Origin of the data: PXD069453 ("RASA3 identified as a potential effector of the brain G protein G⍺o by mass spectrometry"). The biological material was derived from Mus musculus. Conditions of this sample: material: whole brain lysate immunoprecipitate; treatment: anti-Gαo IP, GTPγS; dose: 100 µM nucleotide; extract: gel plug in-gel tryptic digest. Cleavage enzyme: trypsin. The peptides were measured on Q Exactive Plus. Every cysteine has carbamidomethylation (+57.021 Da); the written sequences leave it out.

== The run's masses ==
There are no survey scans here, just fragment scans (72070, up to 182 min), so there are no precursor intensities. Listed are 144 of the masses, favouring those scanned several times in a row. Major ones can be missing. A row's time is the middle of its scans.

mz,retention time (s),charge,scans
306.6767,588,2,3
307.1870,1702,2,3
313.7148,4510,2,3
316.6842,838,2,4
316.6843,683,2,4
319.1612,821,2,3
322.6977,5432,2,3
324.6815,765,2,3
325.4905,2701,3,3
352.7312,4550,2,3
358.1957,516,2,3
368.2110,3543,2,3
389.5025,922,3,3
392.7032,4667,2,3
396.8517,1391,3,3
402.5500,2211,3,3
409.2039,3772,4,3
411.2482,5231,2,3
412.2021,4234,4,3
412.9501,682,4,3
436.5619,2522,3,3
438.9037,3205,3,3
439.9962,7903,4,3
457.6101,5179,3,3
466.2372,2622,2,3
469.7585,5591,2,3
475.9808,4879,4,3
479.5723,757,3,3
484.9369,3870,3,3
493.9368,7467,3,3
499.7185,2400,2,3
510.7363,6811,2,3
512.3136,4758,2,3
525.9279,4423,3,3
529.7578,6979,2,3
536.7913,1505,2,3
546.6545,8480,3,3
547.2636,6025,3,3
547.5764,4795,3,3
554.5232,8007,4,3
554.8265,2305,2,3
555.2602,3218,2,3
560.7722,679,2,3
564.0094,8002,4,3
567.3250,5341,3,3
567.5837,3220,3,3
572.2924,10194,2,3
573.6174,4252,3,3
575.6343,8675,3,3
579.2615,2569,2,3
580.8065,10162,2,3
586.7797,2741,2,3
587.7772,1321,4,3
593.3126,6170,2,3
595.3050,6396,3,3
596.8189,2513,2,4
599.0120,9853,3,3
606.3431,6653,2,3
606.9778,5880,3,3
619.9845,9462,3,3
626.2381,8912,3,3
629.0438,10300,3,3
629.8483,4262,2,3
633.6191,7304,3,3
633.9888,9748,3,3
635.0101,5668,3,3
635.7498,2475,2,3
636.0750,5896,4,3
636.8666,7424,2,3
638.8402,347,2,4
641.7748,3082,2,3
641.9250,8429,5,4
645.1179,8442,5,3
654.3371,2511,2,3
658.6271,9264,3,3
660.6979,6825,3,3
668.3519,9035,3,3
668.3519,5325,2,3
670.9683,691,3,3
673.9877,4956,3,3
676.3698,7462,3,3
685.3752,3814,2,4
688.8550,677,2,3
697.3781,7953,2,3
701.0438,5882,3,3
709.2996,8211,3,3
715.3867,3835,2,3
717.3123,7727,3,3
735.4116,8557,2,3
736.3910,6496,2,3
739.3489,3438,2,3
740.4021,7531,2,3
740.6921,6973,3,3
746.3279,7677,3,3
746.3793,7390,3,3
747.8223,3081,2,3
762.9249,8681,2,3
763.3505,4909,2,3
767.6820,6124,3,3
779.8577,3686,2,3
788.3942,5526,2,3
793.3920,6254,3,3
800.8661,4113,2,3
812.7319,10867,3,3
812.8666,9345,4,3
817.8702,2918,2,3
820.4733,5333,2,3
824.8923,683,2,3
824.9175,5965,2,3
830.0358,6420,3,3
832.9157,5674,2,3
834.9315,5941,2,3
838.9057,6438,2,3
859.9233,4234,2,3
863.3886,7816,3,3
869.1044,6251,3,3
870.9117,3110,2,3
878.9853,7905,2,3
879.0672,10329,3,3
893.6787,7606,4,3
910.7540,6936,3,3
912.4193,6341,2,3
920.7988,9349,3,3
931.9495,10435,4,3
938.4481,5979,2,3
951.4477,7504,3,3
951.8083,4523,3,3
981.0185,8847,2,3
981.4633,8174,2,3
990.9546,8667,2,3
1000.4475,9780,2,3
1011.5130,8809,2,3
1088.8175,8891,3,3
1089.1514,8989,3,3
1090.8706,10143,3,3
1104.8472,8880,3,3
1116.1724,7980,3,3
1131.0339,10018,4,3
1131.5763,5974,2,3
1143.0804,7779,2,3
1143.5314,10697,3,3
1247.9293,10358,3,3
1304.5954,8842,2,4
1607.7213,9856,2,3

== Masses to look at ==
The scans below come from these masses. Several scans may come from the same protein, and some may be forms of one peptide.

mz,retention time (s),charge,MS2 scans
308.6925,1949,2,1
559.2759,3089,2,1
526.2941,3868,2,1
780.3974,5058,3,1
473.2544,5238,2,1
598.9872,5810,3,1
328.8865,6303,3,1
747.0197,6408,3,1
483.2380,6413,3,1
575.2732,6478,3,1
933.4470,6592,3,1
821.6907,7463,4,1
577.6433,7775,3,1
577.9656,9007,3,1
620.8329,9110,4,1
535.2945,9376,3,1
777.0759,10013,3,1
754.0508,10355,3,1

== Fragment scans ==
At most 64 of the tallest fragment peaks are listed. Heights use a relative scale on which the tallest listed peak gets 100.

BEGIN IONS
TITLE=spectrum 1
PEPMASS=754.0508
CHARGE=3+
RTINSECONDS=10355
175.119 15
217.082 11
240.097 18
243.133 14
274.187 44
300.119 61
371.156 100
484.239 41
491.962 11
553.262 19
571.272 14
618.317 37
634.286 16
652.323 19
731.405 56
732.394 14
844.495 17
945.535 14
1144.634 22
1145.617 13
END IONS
Explained peaks:
y1 +R	175.119
y2 +V	274.187
y5 +TQD	618.317
y6 +L	731.405
y7 +L	844.495
y8 +T	945.535
y10 +AQ	1144.634
b3 +(+26.02)-TGD	300.119
b4 +A	371.156
b5 +I	484.239
b6 +S	571.272
b6-H2O	553.262
b7-H2O	652.323
SE internal	217.082
Assignment: (+26.02)-TGDAISVMSEVAQTLLTQDVR
Reliability: probable, 90%
Source protein: 1-acyl-sn-glycerol-3-phosphate acyltransferase alpha (Agpat1, O35083)

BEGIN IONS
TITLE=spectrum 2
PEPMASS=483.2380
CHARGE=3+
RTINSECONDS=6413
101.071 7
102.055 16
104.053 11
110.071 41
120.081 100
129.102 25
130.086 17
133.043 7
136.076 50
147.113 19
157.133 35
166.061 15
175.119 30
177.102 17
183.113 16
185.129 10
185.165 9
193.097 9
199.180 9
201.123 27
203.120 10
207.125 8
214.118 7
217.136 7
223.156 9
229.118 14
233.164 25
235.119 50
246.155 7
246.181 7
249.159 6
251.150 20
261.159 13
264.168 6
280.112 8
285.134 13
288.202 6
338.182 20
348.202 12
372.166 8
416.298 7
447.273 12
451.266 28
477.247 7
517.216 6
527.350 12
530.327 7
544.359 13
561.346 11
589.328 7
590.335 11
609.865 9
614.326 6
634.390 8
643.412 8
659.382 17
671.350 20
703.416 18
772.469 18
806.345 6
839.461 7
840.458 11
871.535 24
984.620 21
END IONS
Explained peaks:
y1 +R	175.119
y2 +Y	338.182
y3 +I	451.266
y4 +Y	614.326
y5 +G	671.350
b2 +FH	285.134
b3 +S	372.166
b4-H2O	517.216
E immonium	102.055
H immonium	110.071
F immonium	120.081
Y immonium	136.076
Assignment: FHSYLEGYIYR
Reliability: confident, 99%
Source protein: Rho GTPase-activating protein 39 (Arhgap39, P59281)

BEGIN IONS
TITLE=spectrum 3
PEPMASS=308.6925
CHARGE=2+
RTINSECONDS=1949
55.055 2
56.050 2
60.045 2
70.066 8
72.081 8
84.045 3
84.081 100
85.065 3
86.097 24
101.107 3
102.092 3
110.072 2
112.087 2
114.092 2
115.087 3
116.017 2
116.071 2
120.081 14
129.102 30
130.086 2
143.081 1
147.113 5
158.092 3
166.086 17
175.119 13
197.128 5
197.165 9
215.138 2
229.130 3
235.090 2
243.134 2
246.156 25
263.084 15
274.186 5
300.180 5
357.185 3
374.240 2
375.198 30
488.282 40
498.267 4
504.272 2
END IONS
Explained peaks:
y1 +K	147.113
y6	488.282
y1-H2O	129.102
y1-NH3	130.086
a1	101.107
prec-NH3++	300.180
V immonium	72.081
K-NH3 immonium	84.081
Assignment: KVAGGGK
Reliability: likely, 75%
Source protein: Testis-specific Y-encoded-like protein 4 (Tspyl4, Q8VD63), if the peptide is right

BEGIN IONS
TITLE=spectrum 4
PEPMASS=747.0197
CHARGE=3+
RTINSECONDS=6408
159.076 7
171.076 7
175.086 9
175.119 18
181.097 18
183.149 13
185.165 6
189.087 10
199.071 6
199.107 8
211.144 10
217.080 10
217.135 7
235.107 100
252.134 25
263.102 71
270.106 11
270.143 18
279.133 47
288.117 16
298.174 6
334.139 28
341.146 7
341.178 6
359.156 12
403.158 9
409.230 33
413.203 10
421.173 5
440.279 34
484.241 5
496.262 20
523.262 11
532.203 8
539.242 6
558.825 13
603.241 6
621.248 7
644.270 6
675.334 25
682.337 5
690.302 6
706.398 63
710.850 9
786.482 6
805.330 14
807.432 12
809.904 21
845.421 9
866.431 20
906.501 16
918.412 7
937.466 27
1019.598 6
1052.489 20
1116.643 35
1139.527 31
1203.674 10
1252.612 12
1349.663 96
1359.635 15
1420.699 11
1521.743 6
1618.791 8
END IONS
Explained peaks:
y1 +R	175.119
y3 +PH	409.230
y4 +S	496.262
y6 +PL	706.398
y7 +C	866.431
y8 +A	937.466
y9 +D	1052.489
y10 +S	1139.527
y11 +L	1252.612
y12 +P	1349.663
y12++	675.334
y13 +A	1420.699
y13++	710.850
y14 +T	1521.743
y15 +P	1618.791
y15++	809.904
y16++ +A	845.421
b2 +DF	263.102
b3 +A	334.139
b4 +S	421.173
b6 +EA	621.248
b4-H2O	403.158
b5-H2O	532.203
b6-H2O	603.241
a2	235.107
AS internal	159.076
PT-H2O internal	181.097
PL-CO internal	183.149
SE-CO internal	189.087
SE-H2O internal	199.071
PT internal	199.107
PL internal	211.144
SE internal	217.080
APT-H2O internal	252.134
ASE-H2O internal	270.106
APT internal	270.143
ASE internal	288.117
PLS internal	298.174
ASEA internal	359.156
PLSD internal	413.203
PLSDA internal	484.241
PLSDAC internal	644.270
Assignment: DFASEAPTAPLSDACPLSPHR
Reliability: confident, 99%
Source protein: Myosin phosphatase Rho-interacting protein (Mprip, P97434)

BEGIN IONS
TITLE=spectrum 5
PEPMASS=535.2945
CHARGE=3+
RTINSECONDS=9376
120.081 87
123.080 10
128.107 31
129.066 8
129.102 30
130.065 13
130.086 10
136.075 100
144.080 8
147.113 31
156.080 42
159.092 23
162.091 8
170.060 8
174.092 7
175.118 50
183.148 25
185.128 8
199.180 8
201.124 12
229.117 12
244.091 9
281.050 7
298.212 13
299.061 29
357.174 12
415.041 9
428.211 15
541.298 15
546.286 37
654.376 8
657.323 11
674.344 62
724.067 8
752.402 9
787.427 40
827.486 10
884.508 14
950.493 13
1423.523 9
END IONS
Explained peaks:
y1 +R	175.118
y4 +EIE	546.286
y5 +Q	674.344
y6 +L	787.427
y7 +Y	950.493
b2 +AG	129.066
b3 +D	244.091
b4 +I	357.174
b5 +A	428.211
b6 +L	541.298
b7 +L	654.376
y5-NH3	657.323
IA internal	185.128
DI-CO internal	201.124
DI internal	229.117
IAL internal	298.212
Y immonium	136.075
Assignment: AGDIALLYLQEIER
Reliability: confident, 99%
Source protein: Tetratricopeptide repeat protein 7B (Ttc7b, E9Q6P5)

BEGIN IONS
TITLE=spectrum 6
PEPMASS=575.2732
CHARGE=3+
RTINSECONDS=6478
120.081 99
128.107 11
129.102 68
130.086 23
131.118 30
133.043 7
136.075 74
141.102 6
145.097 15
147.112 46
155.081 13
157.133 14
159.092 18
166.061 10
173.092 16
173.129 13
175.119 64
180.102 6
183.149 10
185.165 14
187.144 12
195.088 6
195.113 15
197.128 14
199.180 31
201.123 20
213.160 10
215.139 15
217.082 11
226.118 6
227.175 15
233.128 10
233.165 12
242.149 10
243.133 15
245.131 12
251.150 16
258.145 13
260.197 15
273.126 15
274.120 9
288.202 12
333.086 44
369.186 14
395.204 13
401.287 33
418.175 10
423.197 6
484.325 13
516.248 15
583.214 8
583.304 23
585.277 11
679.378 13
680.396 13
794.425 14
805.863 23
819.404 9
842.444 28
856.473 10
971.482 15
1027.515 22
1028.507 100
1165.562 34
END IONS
Explained peaks:
y1 +R	175.119
y2 +L	288.202
y3 +L	401.287
y5 +YD	679.378
y6 +Y	842.444
y7 +Q(+0.98)	971.482
y8 +G	1028.507
y9 +H	1165.562
y13++	805.863
b2 +IC	274.120
CGD internal	333.086
GDIH internal	423.197
C(cam) immonium	133.043
Y immonium	136.075
Assignment: ICGDIHGQ(+0.98)YYDLLR
Reliability: confident, 99%
Source protein: Serine/threonine-protein phosphatase PP1-alpha catalytic subunit (Ppp1ca, P62137) (or a close relative)

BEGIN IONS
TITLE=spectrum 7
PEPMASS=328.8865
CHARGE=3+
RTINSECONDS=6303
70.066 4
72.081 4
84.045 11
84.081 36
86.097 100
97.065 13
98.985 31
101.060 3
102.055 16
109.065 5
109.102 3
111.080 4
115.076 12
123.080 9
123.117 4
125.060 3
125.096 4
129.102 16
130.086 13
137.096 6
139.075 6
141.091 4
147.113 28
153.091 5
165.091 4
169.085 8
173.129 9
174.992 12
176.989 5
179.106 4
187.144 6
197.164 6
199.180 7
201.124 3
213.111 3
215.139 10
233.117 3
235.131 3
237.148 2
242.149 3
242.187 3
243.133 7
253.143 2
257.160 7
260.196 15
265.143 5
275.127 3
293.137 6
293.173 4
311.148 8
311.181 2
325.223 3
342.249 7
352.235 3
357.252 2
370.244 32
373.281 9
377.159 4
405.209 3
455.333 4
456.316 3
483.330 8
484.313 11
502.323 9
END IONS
Explained peaks:
y1 +K	147.113
y2 +L	260.196
y3 +L	373.281
y3++	187.144
y4 +E	502.323
b3 +KGA	257.160
b4 +L	370.244
b5 +L	483.330
y1-H2O	129.102
y1-NH3	130.086
y2-H2O	242.187
y4-H2O	484.313
b4-H2O	352.235
a4	342.249
a5	455.333
LE-CO internal	215.139
GAL internal	242.149
LE internal	243.133
E-H2O immonium	84.045
K-NH3 immonium	84.081
L/I immonium	86.097
E immonium	102.055
Assignment: KGALLELLK
Reliability: confident, 99%
Source protein: CLIP-associating protein 1 (Clasp1, Q80TV8)

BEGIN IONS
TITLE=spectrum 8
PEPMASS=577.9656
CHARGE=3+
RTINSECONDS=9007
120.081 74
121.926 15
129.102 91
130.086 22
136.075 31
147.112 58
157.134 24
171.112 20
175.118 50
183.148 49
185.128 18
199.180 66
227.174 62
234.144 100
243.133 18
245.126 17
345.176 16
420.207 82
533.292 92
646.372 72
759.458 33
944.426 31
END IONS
Explained peaks:
y1 +K	147.112
y2 +S	234.144
y4 +GE	420.207
y5 +L	533.292
y6 +L	646.372
y7 +L	759.458
b2 +LI	227.174
y1-H2O	129.102
y1-NH3	130.086
y3-H2O	345.176
a2	199.180
IA-CO internal	157.134
LG internal	171.112
IA internal	185.128
EL internal	243.133
Assignment: LIANDDMAELLLGESK
Reliability: probable, 90%
Source protein: Tetratricopeptide repeat protein 7B (Ttc7b, E9Q6P5)

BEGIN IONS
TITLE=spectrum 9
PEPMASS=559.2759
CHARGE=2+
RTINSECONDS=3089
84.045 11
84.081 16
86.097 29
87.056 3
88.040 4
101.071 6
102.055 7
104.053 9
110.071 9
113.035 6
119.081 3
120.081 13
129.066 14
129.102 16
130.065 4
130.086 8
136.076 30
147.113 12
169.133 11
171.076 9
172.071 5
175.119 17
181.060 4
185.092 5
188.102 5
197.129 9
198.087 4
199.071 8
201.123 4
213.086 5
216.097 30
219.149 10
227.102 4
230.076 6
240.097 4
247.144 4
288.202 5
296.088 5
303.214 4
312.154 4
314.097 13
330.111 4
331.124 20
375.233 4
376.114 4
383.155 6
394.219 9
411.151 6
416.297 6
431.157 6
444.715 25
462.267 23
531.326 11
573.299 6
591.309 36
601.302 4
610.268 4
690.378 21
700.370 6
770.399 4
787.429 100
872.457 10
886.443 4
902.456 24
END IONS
Explained peaks:
y1 +R	175.119
y2 +L	288.202
y3 +S	375.233
y4 +S	462.267
y5 +E	591.309
y6 +V	690.378
y7 +P	787.429
y7++	394.219
y8 +D	902.456
b2 +TN	216.097
b3 +D	331.124
y5-H2O	573.299
y7-NH3	770.399
b2-H2O	198.087
b2-NH3	199.071
b3-NH3	314.097
b4-NH3	411.151
a2	188.102
PV-CO internal	169.133
DP-CO internal	185.092
PV internal	197.129
SL internal	201.123
DP internal	213.086
ND internal	230.076
DPV internal	312.154
E-H2O immonium	84.045
L/I immonium	86.097
N immonium	87.056
D immonium	88.040
E immonium	102.055
Assignment: TNDPVESSLR
Reliability: confident, 99%
Source protein: Ankyrin-3 (Ank3, G5E8K5)

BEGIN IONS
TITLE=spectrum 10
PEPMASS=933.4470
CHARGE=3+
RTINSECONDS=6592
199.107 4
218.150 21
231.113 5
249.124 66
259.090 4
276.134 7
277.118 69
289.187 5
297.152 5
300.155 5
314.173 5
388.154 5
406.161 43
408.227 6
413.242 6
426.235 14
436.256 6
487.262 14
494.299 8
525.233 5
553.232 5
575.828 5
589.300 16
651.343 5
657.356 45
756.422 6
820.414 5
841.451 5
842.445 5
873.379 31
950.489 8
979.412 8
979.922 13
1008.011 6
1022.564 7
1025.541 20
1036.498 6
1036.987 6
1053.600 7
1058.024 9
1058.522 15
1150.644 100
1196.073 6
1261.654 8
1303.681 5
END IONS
Explained peaks: nothing assigned
Assignment: no reliable match

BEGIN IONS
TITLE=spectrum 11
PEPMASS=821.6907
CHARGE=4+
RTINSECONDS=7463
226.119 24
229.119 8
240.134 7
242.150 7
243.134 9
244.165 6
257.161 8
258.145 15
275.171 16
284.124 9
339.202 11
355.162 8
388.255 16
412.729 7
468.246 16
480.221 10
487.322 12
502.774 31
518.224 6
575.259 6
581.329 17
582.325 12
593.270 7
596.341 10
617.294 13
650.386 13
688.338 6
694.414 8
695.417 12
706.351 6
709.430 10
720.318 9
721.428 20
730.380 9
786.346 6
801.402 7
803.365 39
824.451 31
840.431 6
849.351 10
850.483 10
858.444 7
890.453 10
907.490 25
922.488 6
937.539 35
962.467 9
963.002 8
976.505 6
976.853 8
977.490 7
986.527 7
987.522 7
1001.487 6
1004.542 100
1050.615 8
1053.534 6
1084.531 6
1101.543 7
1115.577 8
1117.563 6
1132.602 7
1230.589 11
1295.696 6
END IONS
Explained peaks:
y2 +QK	275.171
y3 +I	388.255
y4 +V	487.322
y4++	244.165
y5 +Y	650.386
y6 +A	721.428
y8 +GE	907.490
y9 +P	1004.542
y9++	502.774
y10 +Q	1132.602
y19++	1117.563
y25+++	976.505
b2 +DI	229.119
b5 +KPQ	582.325
b6 +L	695.417
b7 +E	824.451
b7++	412.729
b8 +L	937.539
b9 +I	1050.615
y2-H2O	257.161
y2-NH3	258.145
y8-NH3	890.453
y9-H2O	986.527
y9-NH3	987.522
y10-NH3	1115.577
y16-NH3++	922.488
b3-H2O	339.202
b10-H2O++	581.329
PQ internal	226.119
QL internal	242.150
LE internal	243.134
PGE internal	284.124
PGEA internal	355.162
PQLE internal	468.246
PGEAY internal	518.224
PGEAYV internal	617.294
PQLELI internal	694.414
Assignment: DIKPQLELIEDEEKLKETQPGEAYVIQK
Reliability: confident, 99%
Source protein: Microtubule-associated protein 1B (Map1b, P14873)

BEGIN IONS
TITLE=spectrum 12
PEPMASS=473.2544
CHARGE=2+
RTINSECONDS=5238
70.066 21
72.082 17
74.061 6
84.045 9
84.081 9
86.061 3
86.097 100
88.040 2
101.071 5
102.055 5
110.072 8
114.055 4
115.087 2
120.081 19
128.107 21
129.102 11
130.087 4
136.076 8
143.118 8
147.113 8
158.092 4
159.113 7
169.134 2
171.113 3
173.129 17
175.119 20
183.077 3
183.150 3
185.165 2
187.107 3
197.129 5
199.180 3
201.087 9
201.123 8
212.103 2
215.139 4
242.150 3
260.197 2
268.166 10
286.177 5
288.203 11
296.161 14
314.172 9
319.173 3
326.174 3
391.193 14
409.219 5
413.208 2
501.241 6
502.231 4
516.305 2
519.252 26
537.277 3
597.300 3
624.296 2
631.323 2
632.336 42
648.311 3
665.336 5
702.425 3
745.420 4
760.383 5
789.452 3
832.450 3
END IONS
Explained peaks:
y1 +R	175.119
y3 +SE	391.193
y4 +Q	519.252
y5 +L	632.336
y6 +L	745.420
y7 +S	832.450
b1 +(+42.01)-A	114.055
b2 +S	201.087
b3 +L	314.172
y1-NH3	158.092
y4-H2O	501.241
y4-NH3	502.231
b2-H2O	183.077
b3-H2O	296.161
a1	86.061
a3	286.177
SL-CO internal	173.129
SL internal	201.123
LQ internal	242.150
E-H2O immonium	84.045
L/I immonium	86.097
Q immonium	101.071
E immonium	102.055
Assignment: (+42.01)-ASLLQSER
Reliability: confident, 99%
Source protein: Dynactin subunit 4 (Dctn4, Q8CBY8)

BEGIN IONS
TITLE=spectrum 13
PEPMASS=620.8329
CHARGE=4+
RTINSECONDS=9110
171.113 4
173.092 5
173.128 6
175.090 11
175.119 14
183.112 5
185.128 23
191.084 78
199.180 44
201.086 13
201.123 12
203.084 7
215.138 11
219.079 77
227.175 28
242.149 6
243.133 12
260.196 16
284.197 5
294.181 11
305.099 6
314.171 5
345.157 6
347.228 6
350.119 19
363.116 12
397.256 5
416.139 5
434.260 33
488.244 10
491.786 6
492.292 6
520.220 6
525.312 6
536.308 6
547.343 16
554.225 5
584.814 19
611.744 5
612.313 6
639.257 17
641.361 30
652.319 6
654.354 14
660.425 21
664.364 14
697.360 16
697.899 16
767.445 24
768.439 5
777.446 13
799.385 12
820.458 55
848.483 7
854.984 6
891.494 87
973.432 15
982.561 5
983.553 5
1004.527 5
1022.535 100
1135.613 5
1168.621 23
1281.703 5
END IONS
Relative to scan 8, this peptide measures about 748.43 Da heavier. Recurring here: scan 8's b2. Moved by the same mass: scan 8's y2 to 982.561 (y8 here), y4 to 1168.621 (y10 here), y5 to 1281.703 (y11 here).
Explained peaks:
y2 +LK	260.196
y3 +H	397.256
y4 +Q	525.312
y5 +E	654.354
y6 +L	767.445
y8 +SK	982.561
y8++	491.786
y10 +GE	1168.621
y10++	584.814
y11 +L	1281.703
y11++	641.361
y12++ +L	697.899
b2 +LI	227.175
b9	973.432
a2	199.180
LLG internal	284.197
AEL internal	314.171
ANDD internal	416.139
y8++ iso1	492.292
Assignment: LIANDDMAELLLGESKLEQHLK
Reliability: confident, 99%
Source protein: Tetratricopeptide repeat protein 7B (Ttc7b, E9Q6P5)

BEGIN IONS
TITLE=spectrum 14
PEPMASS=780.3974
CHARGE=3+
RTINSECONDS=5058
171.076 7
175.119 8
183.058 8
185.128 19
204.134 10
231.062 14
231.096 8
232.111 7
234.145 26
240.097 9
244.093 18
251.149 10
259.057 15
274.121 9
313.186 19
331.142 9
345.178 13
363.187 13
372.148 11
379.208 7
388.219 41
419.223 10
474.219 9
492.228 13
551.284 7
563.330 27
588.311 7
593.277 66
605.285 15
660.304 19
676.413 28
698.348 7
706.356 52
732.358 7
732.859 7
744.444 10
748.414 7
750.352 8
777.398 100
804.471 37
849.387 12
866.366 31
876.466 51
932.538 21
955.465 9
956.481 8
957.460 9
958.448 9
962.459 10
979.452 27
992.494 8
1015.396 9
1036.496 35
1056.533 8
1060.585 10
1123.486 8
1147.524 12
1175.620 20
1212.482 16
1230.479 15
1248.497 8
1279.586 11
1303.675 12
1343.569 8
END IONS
Explained peaks:
y2 +SK	234.145
y3 +E	363.187
y4 +E	492.228
y5 +T	593.277
y6 +I	706.356
y7 +A	777.398
y8 +V	876.466
y9 +C	1036.496
y11 +DQ	1279.586
y16++	957.460
b2 +LA	185.128
b3 +Q	313.186
b5 +IH	563.330
b6 +I	676.413
b7 +Q	804.471
b8 +Q	932.538
b9 +Q	1060.585
b10 +D	1175.620
b10++	588.311
b11 +Q	1303.675
b12++ +C	732.358
y3-H2O	345.178
y4-H2O	474.219
y10-NH3	1147.524
TE internal	231.096
QD internal	244.093
IH internal	251.149
CVA internal	331.142
QQD internal	372.148
QIH internal	379.208
b12++ iso1	732.859
Assignment: LAQIHIQQQDQCVAITEESK
Reliability: confident, 99%
Source protein: Dynactin subunit 3 (Dctn3, Q9Z0Y1)

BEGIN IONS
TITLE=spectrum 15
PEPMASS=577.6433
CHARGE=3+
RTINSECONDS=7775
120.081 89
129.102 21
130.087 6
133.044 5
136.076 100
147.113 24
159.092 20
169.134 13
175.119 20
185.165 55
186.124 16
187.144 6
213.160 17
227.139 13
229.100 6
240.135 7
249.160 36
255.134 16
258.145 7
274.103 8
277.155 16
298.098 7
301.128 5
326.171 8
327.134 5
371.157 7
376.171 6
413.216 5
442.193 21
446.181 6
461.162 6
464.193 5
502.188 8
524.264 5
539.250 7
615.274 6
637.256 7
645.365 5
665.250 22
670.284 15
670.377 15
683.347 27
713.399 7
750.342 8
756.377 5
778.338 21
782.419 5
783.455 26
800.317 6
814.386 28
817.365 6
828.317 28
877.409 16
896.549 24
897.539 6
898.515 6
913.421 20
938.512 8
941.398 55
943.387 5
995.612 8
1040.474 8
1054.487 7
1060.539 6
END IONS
Explained peaks:
y1 +K	147.113
y6	670.377
y7 +L	783.455
y8 +L	896.549
y9 +V	995.612
b2 +IY	277.155
y1-H2O	129.102
y1-NH3	130.087
b8-H2O	817.365
a2	249.160
SGE internal	274.103
Y immonium	136.076
Assignment: IYSGEGEVLLMAHALK
Reliability: probable, 90%
Source protein: SH2 domain-containing protein 5 (Sh2d5, Q8JZW5)

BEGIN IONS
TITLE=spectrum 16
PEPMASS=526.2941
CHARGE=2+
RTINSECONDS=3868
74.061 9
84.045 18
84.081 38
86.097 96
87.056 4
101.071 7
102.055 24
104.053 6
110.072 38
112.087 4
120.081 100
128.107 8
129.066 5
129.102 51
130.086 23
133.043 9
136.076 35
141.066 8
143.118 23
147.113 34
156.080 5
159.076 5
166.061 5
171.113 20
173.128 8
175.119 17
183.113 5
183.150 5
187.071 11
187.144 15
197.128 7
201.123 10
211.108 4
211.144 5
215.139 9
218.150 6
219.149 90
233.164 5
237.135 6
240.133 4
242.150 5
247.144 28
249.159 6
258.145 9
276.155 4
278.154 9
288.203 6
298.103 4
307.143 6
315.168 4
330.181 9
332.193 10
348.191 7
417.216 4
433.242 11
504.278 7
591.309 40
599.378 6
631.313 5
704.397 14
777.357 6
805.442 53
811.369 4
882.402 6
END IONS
Explained peaks:
y1 +K	147.113
y2 +A	218.150
y3 +N	332.193
y4 +T	433.242
y5 +A	504.278
y6 +S	591.309
y7 +L	704.397
y8 +T	805.442
b2 +FV	247.144
b3 +T	348.191
y1-H2O	129.102
y1-NH3	130.086
y2-NH3	201.123
y3-NH3	315.168
b3-H2O	330.181
a2	219.149
SA-H2O internal	141.066
SA internal	159.076
TL-CO internal	187.144
TL-H2O internal	197.128
TL internal	215.139
T immonium	74.061
K-NH3 immonium	84.081
L/I immonium	86.097
N immonium	87.056
F immonium	120.081
Assignment: FVTLSATNAK
Reliability: confident, 99%
Source protein: ATPase WRNIP1 (Wrnip1, Q91XU0)

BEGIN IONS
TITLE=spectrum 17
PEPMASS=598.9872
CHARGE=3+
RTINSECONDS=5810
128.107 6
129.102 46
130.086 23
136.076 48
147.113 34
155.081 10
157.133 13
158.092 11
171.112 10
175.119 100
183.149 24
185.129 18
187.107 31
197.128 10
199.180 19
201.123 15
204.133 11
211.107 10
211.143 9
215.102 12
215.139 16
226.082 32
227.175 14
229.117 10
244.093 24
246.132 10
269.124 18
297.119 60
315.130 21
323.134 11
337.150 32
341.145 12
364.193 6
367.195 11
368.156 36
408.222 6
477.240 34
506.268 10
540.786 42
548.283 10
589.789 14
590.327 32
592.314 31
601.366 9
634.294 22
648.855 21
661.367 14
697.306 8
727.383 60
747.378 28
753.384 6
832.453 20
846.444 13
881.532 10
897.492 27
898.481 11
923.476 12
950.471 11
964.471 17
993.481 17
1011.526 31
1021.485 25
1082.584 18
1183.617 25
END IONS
Explained peaks:
y1 +R	175.119
y4 +SQS	477.240
y5 +L	590.327
y6 +H	727.383
y6++	364.193
y8 +GL	897.492
y9 +N	1011.526
y9++	506.268
y10 +A	1082.584
y11 +T	1183.617
y11++	592.314
y12++ +L	648.855
b2 +EN	244.093
b3 +A	315.130
y1-NH3	158.092
b2-H2O	226.082
b3-H2O	297.119
b4-H2O	368.156
AL-CO internal	157.133
GL internal	171.112
AL internal	185.129
LT-H2O internal	197.128
LL-CO internal	199.180
LS internal	201.123
LT internal	215.139
LL internal	227.175
Assignment: ENAALLTANGLHLSQSR
Reliability: confident, 99%
Source protein: Synaptopodin (Synpo, Q8CC35)

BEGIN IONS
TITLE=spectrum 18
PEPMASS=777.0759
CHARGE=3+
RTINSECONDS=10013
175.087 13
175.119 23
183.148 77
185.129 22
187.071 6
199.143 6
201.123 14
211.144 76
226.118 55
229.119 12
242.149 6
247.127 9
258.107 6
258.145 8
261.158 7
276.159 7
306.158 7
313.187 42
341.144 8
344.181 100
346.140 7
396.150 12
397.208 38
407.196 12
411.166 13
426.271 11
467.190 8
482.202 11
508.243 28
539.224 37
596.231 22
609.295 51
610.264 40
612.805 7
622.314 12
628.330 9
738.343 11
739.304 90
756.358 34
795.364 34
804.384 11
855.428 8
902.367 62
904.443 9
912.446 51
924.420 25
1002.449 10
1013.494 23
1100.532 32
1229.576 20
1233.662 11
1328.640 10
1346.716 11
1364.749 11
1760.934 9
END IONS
Explained peaks:
y2 +LD	247.127
y3 +P	344.181
b2 +AL	185.129
b3 +Q	313.187
b4 +L	426.271
b11	1233.662
b12 +M	1364.749
b16	1760.934
y2-H2O	229.119
y7-NH3	738.343
b12-H2O	1346.716
Assignment: ALQLLDEVLHTMPIADPQPLD
Reliability: probable, 90%
Source protein: Mothers against decapentaplegic homolog 4 (Smad4, P97471)

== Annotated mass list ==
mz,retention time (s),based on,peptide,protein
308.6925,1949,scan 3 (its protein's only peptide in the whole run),KVAGGGK (uncertain),"Tspyl4, if the peptide is right (rests on one peptide)"
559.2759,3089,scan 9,TNDPVESSLR,Ank3
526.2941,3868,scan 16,FVTLSATNAK,Wrnip1
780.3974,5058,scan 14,LAQIHIQQQDQCVAITEESK,Dctn3
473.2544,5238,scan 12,(+42.01)-ASLLQSER,Dctn4
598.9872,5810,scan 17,ENAALLTANGLHLSQSR,Synpo
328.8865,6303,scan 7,KGALLELLK,Clasp1
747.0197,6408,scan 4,DFASEAPTAPLSDACPLSPHR,Mprip
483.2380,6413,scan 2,FHSYLEGYIYR,Arhgap39
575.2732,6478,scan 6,ICGDIHGQ(+0.98)YYDLLR,Ppp1ca (or a close relative)
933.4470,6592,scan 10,no label,-
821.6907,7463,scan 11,DIKPQLELIEDEEKLKETQPGEAYVIQK,Map1b
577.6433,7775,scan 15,IYSGEGEVLLMAHALK,Sh2d5
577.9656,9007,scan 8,LIANDDMAELLLGESK,Ttc7b
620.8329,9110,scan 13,LIANDDMAELLLGESKLEQHLK,Ttc7b
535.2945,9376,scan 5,AGDIALLYLQEIER,Ttc7b
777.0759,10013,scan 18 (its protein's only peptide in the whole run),ALQLLDEVLHTMPIADPQPLD,Smad4 (rests on one peptide)
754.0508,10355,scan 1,(+26.02)-TGDAISVMSEVAQTLLTQDVR,Agpat1

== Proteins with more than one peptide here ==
- Scans 5, 8 and 13: 3 peptides of Tetratricopeptide repeat protein 7B (Ttc7b, E9Q6P5). These scans cover residues 37-58 and 179-192 of its 843 residues.